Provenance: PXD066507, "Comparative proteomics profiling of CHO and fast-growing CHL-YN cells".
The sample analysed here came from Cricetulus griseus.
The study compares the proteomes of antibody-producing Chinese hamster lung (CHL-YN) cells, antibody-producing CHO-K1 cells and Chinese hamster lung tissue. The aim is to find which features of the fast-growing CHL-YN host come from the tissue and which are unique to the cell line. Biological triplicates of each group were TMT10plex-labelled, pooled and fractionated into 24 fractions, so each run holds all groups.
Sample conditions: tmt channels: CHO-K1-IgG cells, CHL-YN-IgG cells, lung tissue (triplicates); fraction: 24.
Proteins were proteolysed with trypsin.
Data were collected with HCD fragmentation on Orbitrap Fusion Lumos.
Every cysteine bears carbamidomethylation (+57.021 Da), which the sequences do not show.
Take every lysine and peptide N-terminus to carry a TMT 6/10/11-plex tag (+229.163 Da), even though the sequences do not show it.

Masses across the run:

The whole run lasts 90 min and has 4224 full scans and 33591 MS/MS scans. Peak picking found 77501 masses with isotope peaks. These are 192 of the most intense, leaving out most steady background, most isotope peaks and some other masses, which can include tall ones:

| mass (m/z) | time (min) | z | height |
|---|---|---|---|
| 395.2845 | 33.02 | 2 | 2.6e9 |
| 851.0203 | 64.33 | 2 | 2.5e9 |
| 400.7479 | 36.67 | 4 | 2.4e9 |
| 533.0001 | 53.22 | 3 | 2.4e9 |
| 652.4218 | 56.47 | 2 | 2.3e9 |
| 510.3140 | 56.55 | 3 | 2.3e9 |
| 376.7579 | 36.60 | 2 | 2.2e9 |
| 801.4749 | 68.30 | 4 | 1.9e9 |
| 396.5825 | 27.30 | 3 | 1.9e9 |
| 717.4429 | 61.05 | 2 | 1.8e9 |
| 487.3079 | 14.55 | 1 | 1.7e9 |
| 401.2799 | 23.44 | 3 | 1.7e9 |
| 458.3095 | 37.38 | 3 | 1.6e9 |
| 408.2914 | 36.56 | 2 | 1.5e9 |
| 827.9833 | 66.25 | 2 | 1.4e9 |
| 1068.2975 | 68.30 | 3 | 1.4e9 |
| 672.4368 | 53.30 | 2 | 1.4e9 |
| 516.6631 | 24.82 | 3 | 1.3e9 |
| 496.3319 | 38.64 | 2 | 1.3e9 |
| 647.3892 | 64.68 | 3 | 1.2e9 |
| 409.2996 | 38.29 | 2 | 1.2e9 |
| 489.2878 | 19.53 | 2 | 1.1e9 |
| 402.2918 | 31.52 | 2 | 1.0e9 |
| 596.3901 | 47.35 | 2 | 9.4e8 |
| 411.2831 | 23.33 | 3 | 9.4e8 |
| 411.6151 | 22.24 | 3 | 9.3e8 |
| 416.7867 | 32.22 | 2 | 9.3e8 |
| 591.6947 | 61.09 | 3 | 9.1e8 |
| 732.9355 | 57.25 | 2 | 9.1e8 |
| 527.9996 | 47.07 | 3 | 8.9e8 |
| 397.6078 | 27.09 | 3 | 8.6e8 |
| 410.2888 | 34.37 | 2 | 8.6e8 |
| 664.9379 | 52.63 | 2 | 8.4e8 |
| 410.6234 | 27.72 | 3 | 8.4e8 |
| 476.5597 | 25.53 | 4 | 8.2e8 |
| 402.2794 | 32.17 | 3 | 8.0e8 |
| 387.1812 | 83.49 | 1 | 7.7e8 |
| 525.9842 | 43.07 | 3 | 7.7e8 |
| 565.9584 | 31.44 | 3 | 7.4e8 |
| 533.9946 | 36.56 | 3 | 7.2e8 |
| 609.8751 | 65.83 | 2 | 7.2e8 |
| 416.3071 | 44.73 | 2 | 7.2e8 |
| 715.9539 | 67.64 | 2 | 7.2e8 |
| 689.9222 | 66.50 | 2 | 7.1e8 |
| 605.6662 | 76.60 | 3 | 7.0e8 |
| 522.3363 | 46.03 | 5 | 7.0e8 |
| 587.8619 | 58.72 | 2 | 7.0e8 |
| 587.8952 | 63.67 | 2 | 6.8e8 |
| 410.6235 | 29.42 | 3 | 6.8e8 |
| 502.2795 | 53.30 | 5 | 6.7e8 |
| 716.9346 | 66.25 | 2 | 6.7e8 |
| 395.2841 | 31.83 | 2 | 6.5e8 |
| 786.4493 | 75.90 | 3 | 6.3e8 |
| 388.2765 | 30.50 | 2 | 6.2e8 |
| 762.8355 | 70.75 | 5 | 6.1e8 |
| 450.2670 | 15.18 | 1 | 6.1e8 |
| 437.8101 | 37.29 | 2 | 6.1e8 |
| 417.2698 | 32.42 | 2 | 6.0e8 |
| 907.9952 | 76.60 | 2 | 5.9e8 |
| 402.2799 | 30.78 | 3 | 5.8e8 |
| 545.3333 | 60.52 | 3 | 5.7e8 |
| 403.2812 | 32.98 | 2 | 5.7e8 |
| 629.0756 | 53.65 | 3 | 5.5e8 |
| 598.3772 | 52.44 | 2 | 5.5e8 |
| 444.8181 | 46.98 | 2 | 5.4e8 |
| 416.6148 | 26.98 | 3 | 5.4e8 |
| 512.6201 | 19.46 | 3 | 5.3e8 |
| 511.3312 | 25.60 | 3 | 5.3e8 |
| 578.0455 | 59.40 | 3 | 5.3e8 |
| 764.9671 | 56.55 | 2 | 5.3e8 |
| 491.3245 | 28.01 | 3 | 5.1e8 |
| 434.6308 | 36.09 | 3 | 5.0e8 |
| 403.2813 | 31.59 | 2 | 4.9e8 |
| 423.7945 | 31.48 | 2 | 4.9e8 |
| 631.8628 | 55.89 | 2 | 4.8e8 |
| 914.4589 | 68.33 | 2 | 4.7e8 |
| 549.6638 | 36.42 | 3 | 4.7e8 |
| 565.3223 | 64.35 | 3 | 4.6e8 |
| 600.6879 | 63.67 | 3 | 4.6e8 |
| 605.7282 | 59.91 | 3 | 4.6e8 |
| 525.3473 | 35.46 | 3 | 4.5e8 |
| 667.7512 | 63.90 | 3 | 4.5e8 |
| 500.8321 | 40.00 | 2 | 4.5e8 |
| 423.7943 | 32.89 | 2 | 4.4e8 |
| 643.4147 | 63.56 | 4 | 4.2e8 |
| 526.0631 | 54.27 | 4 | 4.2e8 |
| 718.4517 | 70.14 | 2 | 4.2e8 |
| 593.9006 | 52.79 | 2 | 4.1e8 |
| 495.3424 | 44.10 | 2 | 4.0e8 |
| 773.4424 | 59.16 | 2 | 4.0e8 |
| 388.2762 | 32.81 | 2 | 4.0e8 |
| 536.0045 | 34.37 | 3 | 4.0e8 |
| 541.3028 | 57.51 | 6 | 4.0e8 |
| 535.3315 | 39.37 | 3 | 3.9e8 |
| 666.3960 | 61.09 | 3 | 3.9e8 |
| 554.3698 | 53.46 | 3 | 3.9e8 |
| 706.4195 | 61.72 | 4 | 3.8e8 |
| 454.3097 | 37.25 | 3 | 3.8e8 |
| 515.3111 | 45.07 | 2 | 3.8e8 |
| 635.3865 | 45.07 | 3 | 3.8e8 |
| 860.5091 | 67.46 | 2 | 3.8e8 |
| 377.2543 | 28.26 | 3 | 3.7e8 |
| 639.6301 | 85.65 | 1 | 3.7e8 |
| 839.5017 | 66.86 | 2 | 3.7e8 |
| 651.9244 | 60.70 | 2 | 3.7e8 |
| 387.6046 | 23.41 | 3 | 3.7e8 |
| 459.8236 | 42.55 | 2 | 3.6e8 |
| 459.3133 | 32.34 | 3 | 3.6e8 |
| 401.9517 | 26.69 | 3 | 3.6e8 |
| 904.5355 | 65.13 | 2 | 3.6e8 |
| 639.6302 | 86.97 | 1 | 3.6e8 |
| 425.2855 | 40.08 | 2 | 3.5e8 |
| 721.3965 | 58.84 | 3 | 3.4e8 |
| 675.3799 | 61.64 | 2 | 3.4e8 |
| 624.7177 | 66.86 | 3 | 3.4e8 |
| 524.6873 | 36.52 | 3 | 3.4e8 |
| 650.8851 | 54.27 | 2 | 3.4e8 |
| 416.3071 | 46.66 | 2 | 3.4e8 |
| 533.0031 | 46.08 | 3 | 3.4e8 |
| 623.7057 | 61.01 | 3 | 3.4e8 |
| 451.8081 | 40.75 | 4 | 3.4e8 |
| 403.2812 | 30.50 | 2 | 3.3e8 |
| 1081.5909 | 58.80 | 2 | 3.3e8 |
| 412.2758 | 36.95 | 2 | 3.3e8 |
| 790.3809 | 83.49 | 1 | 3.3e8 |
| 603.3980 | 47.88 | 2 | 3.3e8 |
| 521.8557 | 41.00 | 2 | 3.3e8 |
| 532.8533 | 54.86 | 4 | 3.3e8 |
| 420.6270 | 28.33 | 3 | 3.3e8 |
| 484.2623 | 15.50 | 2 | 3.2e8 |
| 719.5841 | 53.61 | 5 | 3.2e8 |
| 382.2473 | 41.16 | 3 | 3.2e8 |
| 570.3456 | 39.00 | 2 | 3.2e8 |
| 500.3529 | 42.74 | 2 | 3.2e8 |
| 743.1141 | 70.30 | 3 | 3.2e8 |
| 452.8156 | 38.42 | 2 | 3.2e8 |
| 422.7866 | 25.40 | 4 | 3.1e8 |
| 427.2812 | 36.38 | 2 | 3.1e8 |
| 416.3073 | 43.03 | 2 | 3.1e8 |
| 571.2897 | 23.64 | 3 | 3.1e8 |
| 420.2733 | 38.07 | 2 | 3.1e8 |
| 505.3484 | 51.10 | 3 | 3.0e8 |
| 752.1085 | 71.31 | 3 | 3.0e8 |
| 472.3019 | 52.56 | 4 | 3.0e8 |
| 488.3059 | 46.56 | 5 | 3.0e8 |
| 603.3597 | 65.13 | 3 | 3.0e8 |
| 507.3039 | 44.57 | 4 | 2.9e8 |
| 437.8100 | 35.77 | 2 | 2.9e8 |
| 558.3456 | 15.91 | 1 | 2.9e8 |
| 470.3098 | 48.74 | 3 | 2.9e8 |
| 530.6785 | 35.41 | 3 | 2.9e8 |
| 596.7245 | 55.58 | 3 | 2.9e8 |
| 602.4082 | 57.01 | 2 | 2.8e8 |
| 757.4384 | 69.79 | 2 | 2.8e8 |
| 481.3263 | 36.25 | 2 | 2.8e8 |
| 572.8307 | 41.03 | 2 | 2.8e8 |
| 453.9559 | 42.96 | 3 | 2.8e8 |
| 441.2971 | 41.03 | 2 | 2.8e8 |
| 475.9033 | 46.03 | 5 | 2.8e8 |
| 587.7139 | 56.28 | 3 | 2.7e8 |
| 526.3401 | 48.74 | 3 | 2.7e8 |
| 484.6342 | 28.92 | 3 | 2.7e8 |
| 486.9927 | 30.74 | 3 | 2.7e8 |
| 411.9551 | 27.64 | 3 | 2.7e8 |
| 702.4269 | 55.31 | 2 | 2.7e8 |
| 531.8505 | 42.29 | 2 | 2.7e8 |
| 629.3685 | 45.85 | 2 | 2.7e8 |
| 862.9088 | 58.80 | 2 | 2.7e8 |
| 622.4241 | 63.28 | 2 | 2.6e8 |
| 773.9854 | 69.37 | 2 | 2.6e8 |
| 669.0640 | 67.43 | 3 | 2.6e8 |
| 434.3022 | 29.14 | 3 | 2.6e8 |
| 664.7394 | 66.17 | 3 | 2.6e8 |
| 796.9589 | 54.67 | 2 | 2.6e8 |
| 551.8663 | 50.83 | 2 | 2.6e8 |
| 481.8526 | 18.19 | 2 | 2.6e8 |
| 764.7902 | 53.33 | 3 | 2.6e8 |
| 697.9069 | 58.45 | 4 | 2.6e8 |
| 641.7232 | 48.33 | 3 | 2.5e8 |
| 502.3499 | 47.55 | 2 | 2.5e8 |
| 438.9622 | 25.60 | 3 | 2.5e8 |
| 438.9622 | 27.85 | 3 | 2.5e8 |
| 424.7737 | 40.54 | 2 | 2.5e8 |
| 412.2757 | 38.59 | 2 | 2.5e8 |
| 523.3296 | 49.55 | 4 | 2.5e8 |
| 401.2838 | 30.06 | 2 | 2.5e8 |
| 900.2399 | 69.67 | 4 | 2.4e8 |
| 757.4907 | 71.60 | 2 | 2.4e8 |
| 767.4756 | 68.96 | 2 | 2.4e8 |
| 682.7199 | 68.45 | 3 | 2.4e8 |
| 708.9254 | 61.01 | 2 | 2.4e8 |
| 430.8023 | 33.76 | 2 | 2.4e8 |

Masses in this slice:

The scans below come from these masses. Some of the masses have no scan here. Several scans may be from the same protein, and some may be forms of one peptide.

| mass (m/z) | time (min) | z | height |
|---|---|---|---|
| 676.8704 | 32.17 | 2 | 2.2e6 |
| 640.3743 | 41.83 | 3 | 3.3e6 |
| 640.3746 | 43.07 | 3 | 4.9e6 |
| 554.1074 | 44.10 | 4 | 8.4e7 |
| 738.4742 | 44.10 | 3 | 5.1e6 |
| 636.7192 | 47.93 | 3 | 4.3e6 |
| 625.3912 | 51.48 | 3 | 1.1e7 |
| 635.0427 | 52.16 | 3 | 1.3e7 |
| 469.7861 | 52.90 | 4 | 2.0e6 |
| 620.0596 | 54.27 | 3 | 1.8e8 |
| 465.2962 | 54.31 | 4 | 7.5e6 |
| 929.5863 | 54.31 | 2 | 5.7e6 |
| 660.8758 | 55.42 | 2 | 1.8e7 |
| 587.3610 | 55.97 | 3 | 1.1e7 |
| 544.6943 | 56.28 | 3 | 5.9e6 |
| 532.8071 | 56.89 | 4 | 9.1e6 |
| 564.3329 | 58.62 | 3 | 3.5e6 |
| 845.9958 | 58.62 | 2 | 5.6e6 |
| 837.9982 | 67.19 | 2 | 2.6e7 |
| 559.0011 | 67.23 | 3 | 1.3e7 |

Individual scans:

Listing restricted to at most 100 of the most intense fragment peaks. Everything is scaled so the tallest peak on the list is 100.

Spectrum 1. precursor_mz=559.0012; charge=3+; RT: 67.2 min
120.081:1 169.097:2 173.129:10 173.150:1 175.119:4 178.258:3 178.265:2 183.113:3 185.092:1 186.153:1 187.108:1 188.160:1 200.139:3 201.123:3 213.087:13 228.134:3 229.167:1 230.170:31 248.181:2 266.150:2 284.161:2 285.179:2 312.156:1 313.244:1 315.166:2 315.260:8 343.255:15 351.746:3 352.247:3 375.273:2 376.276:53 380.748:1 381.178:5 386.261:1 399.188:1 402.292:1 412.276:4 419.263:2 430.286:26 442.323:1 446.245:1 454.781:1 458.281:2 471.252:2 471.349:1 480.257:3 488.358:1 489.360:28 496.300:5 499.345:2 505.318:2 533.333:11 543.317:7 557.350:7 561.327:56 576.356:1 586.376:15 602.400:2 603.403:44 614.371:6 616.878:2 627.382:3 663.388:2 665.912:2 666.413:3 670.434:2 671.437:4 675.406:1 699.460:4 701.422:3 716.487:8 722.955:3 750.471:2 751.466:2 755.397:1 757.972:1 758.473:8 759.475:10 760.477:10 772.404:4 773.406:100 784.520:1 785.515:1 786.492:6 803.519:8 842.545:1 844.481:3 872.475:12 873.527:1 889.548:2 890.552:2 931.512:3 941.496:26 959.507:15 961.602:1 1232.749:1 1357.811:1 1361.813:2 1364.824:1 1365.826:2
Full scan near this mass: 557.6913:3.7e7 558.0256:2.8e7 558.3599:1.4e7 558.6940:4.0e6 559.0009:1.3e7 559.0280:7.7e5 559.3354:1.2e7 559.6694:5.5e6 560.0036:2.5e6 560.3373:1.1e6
Fragment ions: 169.097 (internal-VS-H2O), 173.129 (internal-SL-CO), 183.113 (internal-SL-H2O), 185.092 (internal-PD-CO), 187.108 (internal-VS), 200.139 (internal-LN-CO), 201.123 (internal-SL), 213.087 (internal-PD), 228.134 (internal-LN), 230.170 (intact tag), 312.156 (internal-PDV), 315.166 (internal-SLN), 315.260 (a1), 343.255 (b1), 376.276 (y1), 399.188 (internal-PDVS), 402.292 (a2), 412.276 (b2-H2O), 430.286 (b2), 471.349 (y2-H2O), 489.360 (y2), 533.333 (a3), 543.317 (b3-H2O), 561.327 (b3), 586.376 (y3-NH3), 603.403 (y3), 699.460 (y4-NH3), 716.487 (y4), 755.397 (b5-H2O), 773.406 (b5), 785.515 (y5-H2O), 786.492 (y5-NH3), 803.519 (y5), 844.481 (a6), 872.475 (b6), 931.512 (a7), 941.496 (b7-H2O), 959.507 (b7)
Peptide: ISMPDVSLNLK, very high, 99%

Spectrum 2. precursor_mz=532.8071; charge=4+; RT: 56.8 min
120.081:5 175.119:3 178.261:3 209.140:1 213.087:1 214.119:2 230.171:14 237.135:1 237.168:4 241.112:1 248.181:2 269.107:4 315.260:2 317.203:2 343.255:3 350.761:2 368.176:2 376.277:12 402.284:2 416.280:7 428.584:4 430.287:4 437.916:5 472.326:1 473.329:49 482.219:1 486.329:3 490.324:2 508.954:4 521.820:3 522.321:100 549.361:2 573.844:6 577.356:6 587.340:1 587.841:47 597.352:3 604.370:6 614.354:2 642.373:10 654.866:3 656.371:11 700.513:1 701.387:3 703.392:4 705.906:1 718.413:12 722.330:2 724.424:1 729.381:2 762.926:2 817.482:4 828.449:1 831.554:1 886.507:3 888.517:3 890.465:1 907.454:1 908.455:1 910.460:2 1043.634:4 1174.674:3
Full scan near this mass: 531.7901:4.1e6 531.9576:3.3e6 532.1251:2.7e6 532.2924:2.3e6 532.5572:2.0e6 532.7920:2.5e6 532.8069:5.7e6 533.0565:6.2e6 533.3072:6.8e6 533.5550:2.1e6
Fragment ions: 209.140 (internal-HV-CO), 213.087 (internal-PD), 214.119 (internal-VN), 230.171 (intact tag), 237.135 (internal-HV), 237.168 (y2++), 241.112 (internal-MH-CO), 269.107 (internal-MH), 315.260 (a1), 343.255 (b1), 350.761 (b2++), 368.176 (internal-MHV), 376.277 (y1), 416.280 (b3++), 437.916 (b7+++), 473.329 (y2), 482.219 (internal-MHVN), 508.954 (b9+++), 522.321 (b5++), 587.340 (y3-NH3), 587.841 (b6++), 604.370 (y3), 656.371 (b7++), 700.513 (b2), 701.387 (y4-NH3), 705.906 (b8++), 718.413 (y4), 762.926 (b9++), 817.482 (y5), 828.449 (b10++), 831.554 (b3), 1043.634 (b5), 1174.674 (b6)
Peptide: LKMPDMHVNMPK, very high, 99%

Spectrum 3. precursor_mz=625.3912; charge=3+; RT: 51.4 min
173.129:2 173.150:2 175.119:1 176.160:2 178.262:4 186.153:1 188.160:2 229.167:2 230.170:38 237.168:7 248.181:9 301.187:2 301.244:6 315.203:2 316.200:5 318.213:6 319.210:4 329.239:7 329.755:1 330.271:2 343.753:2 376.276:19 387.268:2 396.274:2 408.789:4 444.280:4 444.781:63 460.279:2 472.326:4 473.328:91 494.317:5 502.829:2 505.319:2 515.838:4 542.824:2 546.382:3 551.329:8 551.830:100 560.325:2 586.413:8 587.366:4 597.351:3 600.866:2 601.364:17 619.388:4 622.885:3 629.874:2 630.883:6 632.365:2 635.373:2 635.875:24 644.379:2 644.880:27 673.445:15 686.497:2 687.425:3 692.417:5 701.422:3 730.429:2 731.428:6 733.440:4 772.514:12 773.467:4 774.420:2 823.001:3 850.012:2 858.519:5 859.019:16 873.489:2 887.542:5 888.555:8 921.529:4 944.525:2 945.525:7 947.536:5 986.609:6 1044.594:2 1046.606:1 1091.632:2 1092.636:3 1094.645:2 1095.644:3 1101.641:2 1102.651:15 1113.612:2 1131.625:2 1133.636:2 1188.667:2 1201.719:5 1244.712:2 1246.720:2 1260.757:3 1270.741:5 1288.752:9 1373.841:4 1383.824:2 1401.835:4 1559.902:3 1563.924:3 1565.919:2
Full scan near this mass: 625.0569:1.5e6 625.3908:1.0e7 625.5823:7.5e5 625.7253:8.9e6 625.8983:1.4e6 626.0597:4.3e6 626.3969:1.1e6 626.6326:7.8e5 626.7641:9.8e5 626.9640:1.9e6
Fragment ions: 230.170 (intact tag), 237.168 (y2++), 301.244 (a1), 329.239 (b1), 343.753 (b2++), 376.276 (y1), 387.268 (b3++), 444.781 (b4++), 473.328 (y2), 494.317 (b5++), 542.824 (b6-H2O++), 551.830 (b6++), 560.325 (internal-KSD), 586.413 (y3), 601.364 (b7++), 619.388 (parent-H2O+++), 635.875 (b8-H2O++), 644.880 (b8++), 673.445 (y4), 686.497 (b2), 692.417 (b9-H2O++), 701.422 (b9++), 772.514 (y5), 773.467 (y10++), 887.542 (y6), 888.555 (b4), 986.609 (y7), 1101.641 (y8), 1102.651 (b6), 1188.667 (y9), 1201.719 (b7), 1260.757 (a8), 1270.741 (b8-H2O), 1288.752 (b8), 1373.841 (a9), 1383.824 (b9-H2O), 1401.835 (b9)
Peptide: VKSDVDVSLPK, very high, 99%

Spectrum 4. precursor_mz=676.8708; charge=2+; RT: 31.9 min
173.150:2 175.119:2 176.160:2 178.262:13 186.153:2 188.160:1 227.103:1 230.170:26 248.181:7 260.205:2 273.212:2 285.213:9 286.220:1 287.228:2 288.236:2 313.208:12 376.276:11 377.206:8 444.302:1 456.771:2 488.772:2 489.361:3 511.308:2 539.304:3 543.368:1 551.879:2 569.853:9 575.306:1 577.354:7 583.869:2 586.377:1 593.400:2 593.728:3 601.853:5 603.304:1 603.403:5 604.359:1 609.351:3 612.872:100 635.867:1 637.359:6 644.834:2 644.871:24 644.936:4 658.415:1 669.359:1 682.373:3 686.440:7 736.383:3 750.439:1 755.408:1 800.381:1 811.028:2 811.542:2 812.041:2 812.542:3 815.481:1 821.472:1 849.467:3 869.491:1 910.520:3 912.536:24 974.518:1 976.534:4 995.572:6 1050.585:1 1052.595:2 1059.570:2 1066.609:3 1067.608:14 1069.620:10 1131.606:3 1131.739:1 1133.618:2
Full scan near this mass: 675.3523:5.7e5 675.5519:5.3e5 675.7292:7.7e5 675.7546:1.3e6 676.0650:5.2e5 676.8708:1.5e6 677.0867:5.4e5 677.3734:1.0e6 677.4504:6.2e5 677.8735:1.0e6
Fragment ions: 230.170 (intact tag), 376.276 (y1), 377.206 (b1), 456.771 (y6-CH4SO++), 488.772 (y6++), 489.361 (y2), 539.304 (b3-CH4SO), 575.306 (a3), 586.377 (y3-NH3), 603.304 (b3), 603.403 (y3), 644.871 (parent-CH4SO++), 686.440 (y4-CH4SO), 750.439 (y4), 800.381 (b5-CH4SO), 815.481 (y5-CH4SO), 912.536 (y6-CH4SO), 976.534 (y6)
Peptide: M[Oxidation]PEM[Oxidation]NIK, high, 90%

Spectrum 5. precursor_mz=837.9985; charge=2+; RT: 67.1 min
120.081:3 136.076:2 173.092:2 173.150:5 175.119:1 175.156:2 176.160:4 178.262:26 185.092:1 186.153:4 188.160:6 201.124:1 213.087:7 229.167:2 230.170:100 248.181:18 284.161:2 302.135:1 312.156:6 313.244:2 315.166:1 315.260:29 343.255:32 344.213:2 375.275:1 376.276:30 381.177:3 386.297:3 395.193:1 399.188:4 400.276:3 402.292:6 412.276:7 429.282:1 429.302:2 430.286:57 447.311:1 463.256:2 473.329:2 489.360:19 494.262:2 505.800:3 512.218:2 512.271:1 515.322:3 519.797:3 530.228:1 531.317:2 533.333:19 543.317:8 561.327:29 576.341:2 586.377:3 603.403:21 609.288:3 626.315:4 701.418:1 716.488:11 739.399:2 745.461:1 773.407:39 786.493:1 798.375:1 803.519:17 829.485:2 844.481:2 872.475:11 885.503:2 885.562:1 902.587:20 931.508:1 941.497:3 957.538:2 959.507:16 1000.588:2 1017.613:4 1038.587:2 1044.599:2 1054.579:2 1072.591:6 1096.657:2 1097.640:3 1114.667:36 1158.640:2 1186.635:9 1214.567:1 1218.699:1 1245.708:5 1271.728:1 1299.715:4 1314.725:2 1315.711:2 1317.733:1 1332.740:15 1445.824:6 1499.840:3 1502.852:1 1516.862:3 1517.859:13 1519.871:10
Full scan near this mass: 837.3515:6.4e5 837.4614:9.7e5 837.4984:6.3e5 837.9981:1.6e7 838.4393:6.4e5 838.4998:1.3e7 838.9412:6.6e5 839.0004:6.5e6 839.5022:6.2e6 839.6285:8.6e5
The same neutral mass as scan 1, in a different charge state and at about the same time. Shared peaks include that scan's b5, b6, b7, y1, y2, y3, y4 and y5.
Fragment ions: 185.092 (internal-PD-CO), 201.124 (internal-SL), 213.087 (internal-PD), 230.170 (intact tag), 302.135 (internal-DVS), 312.156 (internal-PDV), 315.166 (internal-SLN), 315.260 (a1), 343.255 (b1), 376.276 (y1), 399.188 (internal-PDVS), 402.292 (a2), 412.276 (b2-H2O), 430.286 (b2), 489.360 (y2), 512.271 (internal-PDVSL), 533.333 (a3), 543.317 (b3-H2O), 561.327 (b3), 586.377 (y3-NH3), 603.403 (y3), 626.315 (internal-PDVSLN), 716.488 (y4), 773.407 (b5), 786.493 (y5-NH3), 803.519 (y5), 829.485 (parent-NH3++), 844.481 (a6), 872.475 (b6), 885.562 (y6-NH3), 902.587 (y6), 931.508 (a7), 941.497 (b7-H2O), 959.507 (b7), 1000.588 (y7-NH3), 1017.613 (y7), 1044.599 (a8), 1054.579 (b8-H2O), 1072.591 (b8), 1096.657 (y8-H2O), 1097.640 (y8-NH3), 1114.667 (y8), 1158.640 (a9), 1186.635 (b9), 1245.708 (y9), 1271.728 (a10), 1299.715 (b10), 1314.725 (y10-H2O), 1315.711 (y10-NH3), 1332.740 (y10)
Peptide: ISMPDVSLNLK, very high, 99%

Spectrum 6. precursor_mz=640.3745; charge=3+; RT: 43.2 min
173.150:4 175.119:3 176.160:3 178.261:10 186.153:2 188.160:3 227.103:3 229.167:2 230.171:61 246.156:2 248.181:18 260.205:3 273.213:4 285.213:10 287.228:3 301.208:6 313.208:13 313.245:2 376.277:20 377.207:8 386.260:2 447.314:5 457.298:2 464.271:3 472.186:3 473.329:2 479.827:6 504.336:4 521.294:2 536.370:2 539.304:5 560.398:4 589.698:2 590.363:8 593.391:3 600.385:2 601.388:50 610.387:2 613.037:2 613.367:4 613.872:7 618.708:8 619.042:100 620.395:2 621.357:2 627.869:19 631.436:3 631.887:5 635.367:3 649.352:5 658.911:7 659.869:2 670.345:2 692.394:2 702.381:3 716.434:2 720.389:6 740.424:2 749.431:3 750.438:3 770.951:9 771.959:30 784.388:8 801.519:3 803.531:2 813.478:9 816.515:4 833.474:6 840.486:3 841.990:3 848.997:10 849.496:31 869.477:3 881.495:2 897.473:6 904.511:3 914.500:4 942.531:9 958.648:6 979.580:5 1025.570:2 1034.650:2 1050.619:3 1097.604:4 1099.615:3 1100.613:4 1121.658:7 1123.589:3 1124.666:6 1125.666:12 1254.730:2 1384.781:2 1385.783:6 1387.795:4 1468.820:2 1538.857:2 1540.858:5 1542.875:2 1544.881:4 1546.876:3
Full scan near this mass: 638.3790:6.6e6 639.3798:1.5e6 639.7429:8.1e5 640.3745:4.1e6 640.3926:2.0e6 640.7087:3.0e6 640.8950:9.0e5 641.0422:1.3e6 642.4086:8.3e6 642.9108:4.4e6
Relative to scan 4, this peptide measures about 566.37 Da heavier. Recurring here: scan 4's b1 and y1. Shifted by that mass, divided by the ion's charge: scan 4's y6++ to 771.959 (y9++ here).
Fragment ions: 230.171 (intact tag), 376.277 (y1), 377.207 (b1), 479.827 (y4++), 504.336 (y2), 536.370 (y5++), 539.304 (b3-CH4SO), 593.391 (y6++), 601.388 (y3), 619.042 (parent-CH4SO+++), 658.911 (y7++), 659.869 (b7++), 670.345 (b4-CH4SO), 771.959 (y9++), 784.388 (b5-CH4SO), 897.473 (b6-CH4SO), 958.648 (y4), 1254.730 (b7-CH4SO)
Peptide: M[Oxidation]PEMNIKPQK, very high, 99%

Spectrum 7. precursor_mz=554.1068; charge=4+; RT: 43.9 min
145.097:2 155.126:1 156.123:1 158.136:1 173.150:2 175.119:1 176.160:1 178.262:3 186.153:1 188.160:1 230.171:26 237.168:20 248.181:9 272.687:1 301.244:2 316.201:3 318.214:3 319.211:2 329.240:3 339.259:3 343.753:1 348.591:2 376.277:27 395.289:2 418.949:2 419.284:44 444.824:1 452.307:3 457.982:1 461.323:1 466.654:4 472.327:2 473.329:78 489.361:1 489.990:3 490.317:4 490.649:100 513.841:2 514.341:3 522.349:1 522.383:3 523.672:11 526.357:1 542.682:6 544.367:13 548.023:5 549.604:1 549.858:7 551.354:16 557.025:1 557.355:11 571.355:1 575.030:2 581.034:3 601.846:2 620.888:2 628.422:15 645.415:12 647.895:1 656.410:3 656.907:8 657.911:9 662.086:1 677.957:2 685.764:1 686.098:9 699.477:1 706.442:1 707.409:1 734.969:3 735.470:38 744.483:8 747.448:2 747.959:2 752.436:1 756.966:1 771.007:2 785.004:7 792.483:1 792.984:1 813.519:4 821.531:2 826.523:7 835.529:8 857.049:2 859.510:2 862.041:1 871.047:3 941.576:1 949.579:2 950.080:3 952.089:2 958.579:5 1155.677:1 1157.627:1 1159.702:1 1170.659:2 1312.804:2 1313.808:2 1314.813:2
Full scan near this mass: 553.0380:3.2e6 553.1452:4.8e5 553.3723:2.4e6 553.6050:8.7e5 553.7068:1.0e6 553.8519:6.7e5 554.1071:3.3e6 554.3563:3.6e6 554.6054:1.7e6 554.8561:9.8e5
Fragment ions: 230.171 (intact tag), 237.168 (y2++), 272.687 (y3++), 301.244 (a1), 329.240 (b1), 343.753 (b2++), 348.591 (b3+++), 376.277 (y1), 419.284 (b5+++), 452.307 (b6+++), 473.329 (y2), 490.649 (b7+++), 522.383 (b3++), 523.672 (b8+++), 526.357 (y3-H2O), 544.367 (y3), 549.604 (parent-H2O++++), 557.355 (b9+++), 581.034 (b10+++), 628.422 (b5++), 645.415 (y4), 677.957 (b6++), 735.470 (b7++), 744.483 (y5), 785.004 (b8++), 826.523 (b9-H2O++), 835.529 (b9++), 859.510 (y6), 862.041 (b10-H2O++), 871.047 (b10++), 958.579 (y7), 1170.659 (y9)
Peptide: VKKPDVDVTAPK, very high, 99%

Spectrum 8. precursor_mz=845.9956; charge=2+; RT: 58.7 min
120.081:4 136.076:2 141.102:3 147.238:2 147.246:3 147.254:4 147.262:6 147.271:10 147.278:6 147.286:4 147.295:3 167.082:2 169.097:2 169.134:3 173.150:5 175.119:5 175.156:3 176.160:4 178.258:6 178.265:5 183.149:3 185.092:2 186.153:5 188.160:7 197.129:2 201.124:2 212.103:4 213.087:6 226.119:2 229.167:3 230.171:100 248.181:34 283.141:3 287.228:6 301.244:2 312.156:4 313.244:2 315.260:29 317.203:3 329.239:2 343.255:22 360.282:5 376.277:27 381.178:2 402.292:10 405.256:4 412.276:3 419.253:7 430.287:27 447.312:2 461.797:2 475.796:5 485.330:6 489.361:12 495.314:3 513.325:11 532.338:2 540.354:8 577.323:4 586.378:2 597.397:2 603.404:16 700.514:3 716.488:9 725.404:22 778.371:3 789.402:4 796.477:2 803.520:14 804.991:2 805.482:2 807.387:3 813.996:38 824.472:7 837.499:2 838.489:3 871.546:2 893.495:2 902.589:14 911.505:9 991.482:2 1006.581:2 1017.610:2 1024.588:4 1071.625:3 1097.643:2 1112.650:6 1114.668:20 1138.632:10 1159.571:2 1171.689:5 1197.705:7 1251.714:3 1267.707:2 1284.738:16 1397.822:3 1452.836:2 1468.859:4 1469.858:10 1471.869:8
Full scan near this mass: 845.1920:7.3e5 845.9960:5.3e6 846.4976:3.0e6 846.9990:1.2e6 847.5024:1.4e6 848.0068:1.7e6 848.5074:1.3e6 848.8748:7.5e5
Compared with scan 5, the neutral mass is about 15.99 Da heavier. Shared peaks include scan 5's y1, y2, y3, y4, y5, y6, y7 and y8. Moved by the same mass: scan 5's b3 to 577.323, b5 to 789.402.
Fragment ions: 230.171 (intact tag), 312.156 (internal-PDV), 315.260 (a1), 343.255 (b1), 376.277 (y1), 402.292 (a2), 412.276 (b2-H2O), 430.287 (b2), 489.361 (y2), 513.325 (b3-CH4SO), 577.323 (b3), 586.378 (y3-NH3), 603.404 (y3), 716.488 (y4), 725.404 (b5-CH4SO), 789.402 (b5), 803.520 (y5), 813.996 (parent-CH4SO++), 824.472 (b6-CH4SO), 902.589 (y6), 911.505 (b7-CH4SO), 1017.610 (y7), 1024.588 (b8-CH4SO), 1097.643 (y8-NH3), 1114.668 (y8), 1138.632 (b9-CH4SO), 1197.705 (y9-CH4SO), 1251.714 (b10-CH4SO), 1284.738 (y10-CH4SO)
Peptide: ISM[Oxidation]PDVSLNLK, very high, 99%

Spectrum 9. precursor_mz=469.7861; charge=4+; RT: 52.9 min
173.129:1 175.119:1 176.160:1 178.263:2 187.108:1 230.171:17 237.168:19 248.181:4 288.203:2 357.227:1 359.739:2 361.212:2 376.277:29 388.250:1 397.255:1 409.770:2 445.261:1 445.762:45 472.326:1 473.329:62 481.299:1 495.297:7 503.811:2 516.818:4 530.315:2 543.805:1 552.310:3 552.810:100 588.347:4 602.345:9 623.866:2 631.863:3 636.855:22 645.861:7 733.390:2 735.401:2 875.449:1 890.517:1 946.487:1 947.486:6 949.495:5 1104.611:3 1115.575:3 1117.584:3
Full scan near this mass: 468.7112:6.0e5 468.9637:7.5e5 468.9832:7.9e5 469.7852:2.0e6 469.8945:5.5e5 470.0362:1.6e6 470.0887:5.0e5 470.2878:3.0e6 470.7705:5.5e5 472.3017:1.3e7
Fragment ions: 187.108 (internal-VS), 230.171 (intact tag), 237.168 (y2++), 359.739 (b2++), 361.212 (b1), 376.277 (y1), 388.250 (b3++), 445.762 (b4++), 473.329 (y2), 495.297 (b5++), 530.315 (internal-KGD), 543.805 (b6-H2O++), 552.810 (b6++), 602.345 (b7++), 636.855 (b8-H2O++), 645.861 (b8++), 890.517 (b4), 1104.611 (b6)
Peptide: MKGDVDVSLPK, very high, 99%

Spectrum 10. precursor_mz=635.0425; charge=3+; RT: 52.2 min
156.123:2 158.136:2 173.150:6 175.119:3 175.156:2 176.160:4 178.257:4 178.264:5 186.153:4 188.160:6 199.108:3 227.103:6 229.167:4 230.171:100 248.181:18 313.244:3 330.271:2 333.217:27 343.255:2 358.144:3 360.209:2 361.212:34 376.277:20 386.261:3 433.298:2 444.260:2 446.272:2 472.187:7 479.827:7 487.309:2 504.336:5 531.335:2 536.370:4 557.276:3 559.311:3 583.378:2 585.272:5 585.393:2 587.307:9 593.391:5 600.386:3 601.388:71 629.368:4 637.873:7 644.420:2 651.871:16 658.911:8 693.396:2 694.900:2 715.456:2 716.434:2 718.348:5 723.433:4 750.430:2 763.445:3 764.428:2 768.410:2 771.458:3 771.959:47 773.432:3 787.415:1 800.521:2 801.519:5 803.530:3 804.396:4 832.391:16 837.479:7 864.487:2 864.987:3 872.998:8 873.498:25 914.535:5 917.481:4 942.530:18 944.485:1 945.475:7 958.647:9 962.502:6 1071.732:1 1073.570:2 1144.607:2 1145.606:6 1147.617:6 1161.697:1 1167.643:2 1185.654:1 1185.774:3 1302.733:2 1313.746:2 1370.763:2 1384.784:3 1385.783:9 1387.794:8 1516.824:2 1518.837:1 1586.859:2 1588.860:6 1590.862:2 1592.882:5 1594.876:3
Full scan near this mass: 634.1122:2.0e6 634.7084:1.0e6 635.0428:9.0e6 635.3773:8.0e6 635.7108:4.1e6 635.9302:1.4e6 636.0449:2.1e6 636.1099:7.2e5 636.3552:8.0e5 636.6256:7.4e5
Against scan 6, this peptide measures about 16.00 Da lighter. Shared peaks include that scan's y2, y3, y4, y4++, y5++, y6++, y7++ and y9++. Moved by the same mass, divided by the ion's charge: that scan's b1 to 361.212, b7++ to 651.871.
Fragment ions: 199.108 (internal-PE-CO), 227.103 (internal-PE), 230.171 (intact tag), 333.217 (a1), 358.144 (internal-PEM), 361.212 (b1), 376.277 (y1), 472.187 (internal-PEMN), 479.827 (y4++), 487.309 (y2-NH3), 504.336 (y2), 536.370 (y5++), 559.311 (a3), 583.378 (y3-H2O), 585.272 (internal-PEMNI), 585.393 (internal-NIK), 587.307 (b3), 593.391 (y6++), 601.388 (y3), 629.368 (parent-NH3+++), 651.871 (b7++), 658.911 (y7++), 716.434 (internal-MNIK), 718.348 (b4), 723.433 (y8++), 763.445 (y9-NH3++), 764.428 (b9++), 771.959 (y9++), 804.396 (a5), 832.391 (b5), 917.481 (a6), 942.530 (internal-PEMNIK), 945.475 (b6), 958.647 (y4), 1071.732 (y5), 1185.774 (y6), 1302.733 (b7)
Peptide: MPEMNIKPQK, very high, 99%

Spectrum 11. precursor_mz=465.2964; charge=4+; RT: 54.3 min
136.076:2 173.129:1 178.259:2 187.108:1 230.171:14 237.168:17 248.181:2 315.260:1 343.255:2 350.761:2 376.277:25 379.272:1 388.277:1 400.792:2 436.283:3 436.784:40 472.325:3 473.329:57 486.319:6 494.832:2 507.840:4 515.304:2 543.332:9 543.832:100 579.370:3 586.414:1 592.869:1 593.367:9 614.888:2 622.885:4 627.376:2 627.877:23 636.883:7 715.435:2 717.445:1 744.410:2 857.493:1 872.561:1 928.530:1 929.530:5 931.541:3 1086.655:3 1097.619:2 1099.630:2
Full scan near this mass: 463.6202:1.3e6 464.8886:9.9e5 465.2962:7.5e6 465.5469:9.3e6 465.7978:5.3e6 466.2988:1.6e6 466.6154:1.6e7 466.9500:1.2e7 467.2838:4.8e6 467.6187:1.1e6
Fragment ions: 187.108 (internal-VS), 230.171 (intact tag), 237.168 (y2++), 315.260 (a1), 343.255 (b1), 350.761 (b2++), 376.277 (y1), 379.272 (b3++), 436.784 (b4++), 473.329 (y2), 486.319 (b5++), 543.832 (b6++), 586.414 (y3), 593.367 (b7++), 627.877 (b8-H2O++), 636.883 (b8++), 872.561 (b4), 1086.655 (b6)
Peptide: IKGDVDVSLPK, very high, 99%

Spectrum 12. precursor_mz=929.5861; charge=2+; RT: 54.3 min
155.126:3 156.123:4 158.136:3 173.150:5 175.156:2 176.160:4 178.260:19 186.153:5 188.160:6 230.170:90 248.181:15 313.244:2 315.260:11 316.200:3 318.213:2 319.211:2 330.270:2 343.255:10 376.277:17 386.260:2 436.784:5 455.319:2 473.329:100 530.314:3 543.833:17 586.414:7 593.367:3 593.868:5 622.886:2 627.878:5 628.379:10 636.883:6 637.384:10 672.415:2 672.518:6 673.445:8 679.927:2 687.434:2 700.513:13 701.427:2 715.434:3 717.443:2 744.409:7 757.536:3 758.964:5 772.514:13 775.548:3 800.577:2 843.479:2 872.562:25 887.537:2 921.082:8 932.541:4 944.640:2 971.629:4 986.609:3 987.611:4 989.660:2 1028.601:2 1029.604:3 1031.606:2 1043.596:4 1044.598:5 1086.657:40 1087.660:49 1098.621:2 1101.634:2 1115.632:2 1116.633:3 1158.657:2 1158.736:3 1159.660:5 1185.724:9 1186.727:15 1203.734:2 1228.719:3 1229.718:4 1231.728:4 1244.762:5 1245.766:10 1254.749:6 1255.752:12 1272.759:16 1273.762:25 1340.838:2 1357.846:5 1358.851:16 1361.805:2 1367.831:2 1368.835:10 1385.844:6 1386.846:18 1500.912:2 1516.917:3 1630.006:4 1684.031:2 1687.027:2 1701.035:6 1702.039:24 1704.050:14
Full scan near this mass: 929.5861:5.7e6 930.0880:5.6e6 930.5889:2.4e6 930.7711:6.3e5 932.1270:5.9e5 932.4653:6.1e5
Same neutral mass as scan 11, in a different charge state and at about the same time. The peaks in common include scan 11's b4, b6, b6++, b7++, b8++, y1, y2 and y3.
Fragment ions: 230.170 (intact tag), 315.260 (a1), 343.255 (b1), 376.277 (y1), 455.319 (y2-H2O), 473.329 (y2), 530.314 (internal-KGD), 543.833 (b6++), 586.414 (y3), 593.367 (b7++), 627.878 (b8-H2O++), 636.883 (b8++), 672.518 (a2), 673.445 (y4), 700.513 (b2), 757.536 (b3), 772.514 (y5), 872.562 (b4), 887.537 (y6), 971.629 (b5), 986.609 (y7), 987.611 (y7 iso1), 1086.657 (b6), 1087.660 (b6 iso1), 1101.634 (y8), 1158.657 (y9), 1185.724 (b7), 1244.762 (a8), 1254.749 (b8-H2O), 1272.759 (b8), 1273.762 (b8 iso1), 1357.846 (a9), 1367.831 (b9-H2O), 1385.844 (b9)
Peptide: IKGDVDVSLPK, very high, 99%

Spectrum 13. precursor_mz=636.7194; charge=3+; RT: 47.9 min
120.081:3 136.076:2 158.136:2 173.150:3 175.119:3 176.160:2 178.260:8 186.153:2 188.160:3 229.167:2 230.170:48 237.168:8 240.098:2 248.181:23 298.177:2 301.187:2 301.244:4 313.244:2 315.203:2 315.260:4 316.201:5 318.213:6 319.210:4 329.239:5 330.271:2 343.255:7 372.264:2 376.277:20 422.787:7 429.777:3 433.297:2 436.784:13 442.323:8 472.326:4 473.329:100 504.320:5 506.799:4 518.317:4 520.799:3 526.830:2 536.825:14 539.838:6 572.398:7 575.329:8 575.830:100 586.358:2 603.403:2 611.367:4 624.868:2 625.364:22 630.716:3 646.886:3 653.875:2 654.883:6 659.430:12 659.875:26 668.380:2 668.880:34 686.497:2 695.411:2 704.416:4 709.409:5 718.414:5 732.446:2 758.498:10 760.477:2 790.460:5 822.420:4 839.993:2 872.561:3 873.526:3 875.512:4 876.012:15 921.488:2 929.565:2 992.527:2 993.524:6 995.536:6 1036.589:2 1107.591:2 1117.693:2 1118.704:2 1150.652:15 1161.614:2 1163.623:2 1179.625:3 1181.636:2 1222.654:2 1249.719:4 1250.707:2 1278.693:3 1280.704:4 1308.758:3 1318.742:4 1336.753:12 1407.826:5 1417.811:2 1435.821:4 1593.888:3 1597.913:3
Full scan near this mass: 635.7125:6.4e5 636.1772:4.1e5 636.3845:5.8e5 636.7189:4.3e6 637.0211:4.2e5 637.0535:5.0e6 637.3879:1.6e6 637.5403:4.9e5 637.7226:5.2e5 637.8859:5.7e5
Fragment ions: 136.076 (immonium Y), 230.170 (intact tag), 237.168 (y2++), 301.244 (a1), 329.239 (b1), 372.264 (b3++), 376.277 (y1), 436.784 (b4++), 473.329 (y2), 518.317 (b5++), 572.398 (y3), 575.830 (b6++), 625.364 (b7++), 630.716 (parent-H2O+++), 659.430 (y4), 659.875 (b8-H2O++), 668.880 (b8++), 686.497 (b2), 709.409 (b9-H2O++), 718.414 (b9++), 758.498 (y5), 790.460 (y10++), 872.561 (b4), 873.526 (y6), 1036.589 (y7), 1150.652 (b6), 1222.654 (y9), 1249.719 (b7), 1308.758 (a8), 1318.742 (b8-H2O), 1336.753 (b8), 1407.826 (a9), 1417.811 (b9-H2O), 1435.821 (b9)
Peptide: VKGEYDVSVPK, very high, 99%

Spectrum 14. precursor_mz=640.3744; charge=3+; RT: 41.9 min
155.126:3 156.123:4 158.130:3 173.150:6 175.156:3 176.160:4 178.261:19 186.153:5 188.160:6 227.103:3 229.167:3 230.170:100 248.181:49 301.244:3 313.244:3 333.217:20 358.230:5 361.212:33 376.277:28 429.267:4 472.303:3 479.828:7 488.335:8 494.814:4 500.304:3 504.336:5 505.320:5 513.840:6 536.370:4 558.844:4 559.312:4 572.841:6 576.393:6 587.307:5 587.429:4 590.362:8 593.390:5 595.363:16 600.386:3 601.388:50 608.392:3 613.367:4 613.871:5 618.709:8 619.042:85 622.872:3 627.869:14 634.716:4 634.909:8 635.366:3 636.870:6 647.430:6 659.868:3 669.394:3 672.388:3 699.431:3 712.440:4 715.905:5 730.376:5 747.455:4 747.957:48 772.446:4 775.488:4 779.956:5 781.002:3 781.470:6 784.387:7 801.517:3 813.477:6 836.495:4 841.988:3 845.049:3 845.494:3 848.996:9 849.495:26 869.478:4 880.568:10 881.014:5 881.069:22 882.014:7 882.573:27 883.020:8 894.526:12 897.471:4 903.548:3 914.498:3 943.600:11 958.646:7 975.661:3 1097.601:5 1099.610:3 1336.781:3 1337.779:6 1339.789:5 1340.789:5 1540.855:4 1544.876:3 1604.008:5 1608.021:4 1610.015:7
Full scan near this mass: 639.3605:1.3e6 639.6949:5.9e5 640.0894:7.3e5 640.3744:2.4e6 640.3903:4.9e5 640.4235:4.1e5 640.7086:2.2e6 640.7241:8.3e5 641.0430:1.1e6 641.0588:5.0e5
The same precursor as scan 6. A modification may sit on another residue here, which would move the fragments between the two sites. The peaks in common include that scan's b7++, y1, y2, y3, y4, y4++, y5++ and y6++.
Fragment ions: 230.170 (intact tag), 333.217 (a1), 361.212 (b1), 376.277 (y1), 479.828 (y4++), 504.336 (y2), 536.370 (y5++), 559.312 (a3), 587.307 (b3), 593.390 (y6++), 601.388 (y3), 619.042 (parent-CH4SO+++), 659.868 (b7++), 747.957 (y9-CH4SO++), 779.956 (y9++), 784.387 (b5-CH4SO), 897.471 (b6-CH4SO), 958.646 (y4)
Peptide: MPEM[Oxidation]NIKPQK, very high, 99%

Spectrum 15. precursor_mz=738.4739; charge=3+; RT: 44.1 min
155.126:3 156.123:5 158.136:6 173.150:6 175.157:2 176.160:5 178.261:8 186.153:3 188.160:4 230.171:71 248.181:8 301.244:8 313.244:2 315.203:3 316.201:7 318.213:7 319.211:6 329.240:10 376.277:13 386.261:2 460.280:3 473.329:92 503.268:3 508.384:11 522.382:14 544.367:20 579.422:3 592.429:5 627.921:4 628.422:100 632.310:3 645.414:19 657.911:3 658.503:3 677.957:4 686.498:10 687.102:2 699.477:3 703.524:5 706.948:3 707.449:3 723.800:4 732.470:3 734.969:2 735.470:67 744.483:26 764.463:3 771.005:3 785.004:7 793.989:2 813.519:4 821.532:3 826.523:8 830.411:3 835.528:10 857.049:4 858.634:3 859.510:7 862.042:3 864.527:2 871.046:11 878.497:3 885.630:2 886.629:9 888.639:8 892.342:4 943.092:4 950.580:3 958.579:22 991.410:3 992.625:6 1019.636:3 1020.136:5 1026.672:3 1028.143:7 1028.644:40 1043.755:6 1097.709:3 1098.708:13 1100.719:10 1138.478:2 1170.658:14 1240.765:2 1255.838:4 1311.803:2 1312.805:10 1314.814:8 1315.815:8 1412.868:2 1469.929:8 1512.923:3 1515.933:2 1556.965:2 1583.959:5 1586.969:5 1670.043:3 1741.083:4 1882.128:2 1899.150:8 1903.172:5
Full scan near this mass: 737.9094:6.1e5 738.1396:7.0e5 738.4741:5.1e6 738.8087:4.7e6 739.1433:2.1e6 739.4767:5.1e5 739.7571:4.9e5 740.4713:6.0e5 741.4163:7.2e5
Same neutral mass as scan 7, at another charge and at about the same time. Recurring here: that scan's y1, y2, y3, y4, y5, y6, y7 and y9.
Fragment ions: 230.171 (intact tag), 301.244 (a1), 329.240 (b1), 376.277 (y1), 473.329 (y2), 522.382 (b3++), 544.367 (y3), 628.422 (b5++), 645.414 (y4), 658.503 (a2), 677.957 (b6++), 686.498 (b2), 732.470 (parent-H2O+++), 735.470 (b7++), 744.483 (y5), 764.463 (y10++), 785.004 (b8++), 826.523 (b9-H2O++), 835.528 (b9++), 859.510 (y6), 862.042 (b10-H2O++), 871.046 (b10++), 943.092 (y11++), 958.579 (y7), 1043.755 (b3), 1170.658 (y9), 1255.838 (b5), 1469.929 (b7), 1670.043 (b9), 1741.083 (b10)
Peptide: VKKPDVDVTAPK, very high, 99%

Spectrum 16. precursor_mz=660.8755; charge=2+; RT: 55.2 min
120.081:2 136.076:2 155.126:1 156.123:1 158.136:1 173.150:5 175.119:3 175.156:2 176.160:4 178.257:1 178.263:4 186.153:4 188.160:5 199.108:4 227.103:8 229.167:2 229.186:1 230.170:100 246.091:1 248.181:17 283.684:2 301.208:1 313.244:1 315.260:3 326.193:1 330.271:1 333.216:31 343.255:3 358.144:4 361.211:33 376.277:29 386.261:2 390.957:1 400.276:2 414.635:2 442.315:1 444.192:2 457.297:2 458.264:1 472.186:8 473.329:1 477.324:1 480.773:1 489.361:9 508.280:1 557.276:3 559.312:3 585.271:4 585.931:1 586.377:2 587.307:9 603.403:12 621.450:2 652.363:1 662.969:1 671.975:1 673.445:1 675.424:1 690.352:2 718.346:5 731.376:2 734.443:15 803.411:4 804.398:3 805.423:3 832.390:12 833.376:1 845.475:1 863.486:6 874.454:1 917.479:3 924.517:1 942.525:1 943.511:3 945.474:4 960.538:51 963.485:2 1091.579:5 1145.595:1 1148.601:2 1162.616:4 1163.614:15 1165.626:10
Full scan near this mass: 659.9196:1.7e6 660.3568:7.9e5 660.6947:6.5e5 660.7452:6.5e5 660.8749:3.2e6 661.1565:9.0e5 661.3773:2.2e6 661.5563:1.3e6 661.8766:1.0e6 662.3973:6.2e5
Relative to scan 4, this peptide measures about 31.99 Da lighter. The peaks in common include scan 4's y1, y2 and y3.
Fragment ions: 199.108 (internal-PE-CO), 227.103 (internal-PE), 230.170 (intact tag), 246.091 (internal-MN), 333.216 (a1), 358.144 (internal-PEM), 361.211 (b1), 376.277 (y1), 458.264 (b2), 472.186 (internal-PEMN), 480.773 (y6++), 489.361 (y2), 559.312 (a3), 585.271 (internal-PEMNI), 586.377 (y3-NH3), 587.307 (b3), 603.403 (y3), 652.363 (parent-NH3++), 690.352 (a4), 718.346 (b4), 734.443 (y4), 804.398 (a5), 832.390 (b5), 845.475 (y5-H2O), 863.486 (y5), 917.479 (a6), 942.525 (y6-H2O), 943.511 (y6-NH3), 945.474 (b6), 960.538 (y6)
Peptide: MPEMNIK, very high, 99%

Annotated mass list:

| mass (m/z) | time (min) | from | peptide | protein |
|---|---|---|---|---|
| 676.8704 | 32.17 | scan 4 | M[Oxidation]PEM[Oxidation]NIK | Ahnak |
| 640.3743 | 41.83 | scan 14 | MPEM[Oxidation]NIKPQK | Ahnak |
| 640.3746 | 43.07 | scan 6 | M[Oxidation]PEMNIKPQK | Ahnak |
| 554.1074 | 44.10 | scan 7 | VKKPDVDVTAPK | Ahnak |
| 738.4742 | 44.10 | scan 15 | VKKPDVDVTAPK | Ahnak |
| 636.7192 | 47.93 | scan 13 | VKGEYDVSVPK | Ahnak |
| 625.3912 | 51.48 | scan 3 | VKSDVDVSLPK | Ahnak |
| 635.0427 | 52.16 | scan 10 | MPEMNIKPQK | Ahnak |
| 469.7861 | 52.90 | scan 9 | MKGDVDVSLPK | Ahnak |
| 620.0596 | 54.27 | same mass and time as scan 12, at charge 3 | IKGDVDVSLPK | Ahnak |
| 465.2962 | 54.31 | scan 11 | IKGDVDVSLPK | Ahnak |
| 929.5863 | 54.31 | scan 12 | IKGDVDVSLPK | Ahnak |
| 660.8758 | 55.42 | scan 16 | MPEMNIK | Ahnak |
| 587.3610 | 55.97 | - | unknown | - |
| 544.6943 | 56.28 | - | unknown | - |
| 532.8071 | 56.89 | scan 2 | LKMPDMHVNMPK | Ahnak |
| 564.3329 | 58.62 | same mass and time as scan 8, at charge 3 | ISM[Oxidation]PDVSLNLK | Ahnak |
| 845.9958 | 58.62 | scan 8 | ISM[Oxidation]PDVSLNLK | Ahnak |
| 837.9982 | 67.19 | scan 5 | ISMPDVSLNLK | Ahnak |
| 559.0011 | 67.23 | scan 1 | ISMPDVSLNLK | Ahnak |

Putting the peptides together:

- Scans 1, 2, 3, 4, 5, 6, 7, 8, 9, 10, 11, 12, 13, 14, 15 and 16: 9 peptides of Neuroblast differentiation-associated protein AHNAK isoform X20 (Ahnak, A0A9J7GVT0). These scans cover residues 1313-1319, 1567-1587, 1591-1601, 1717-1727, 2520-2530, 2594-2604, 3096-3107 and 3188-3199 of its 5551 residues.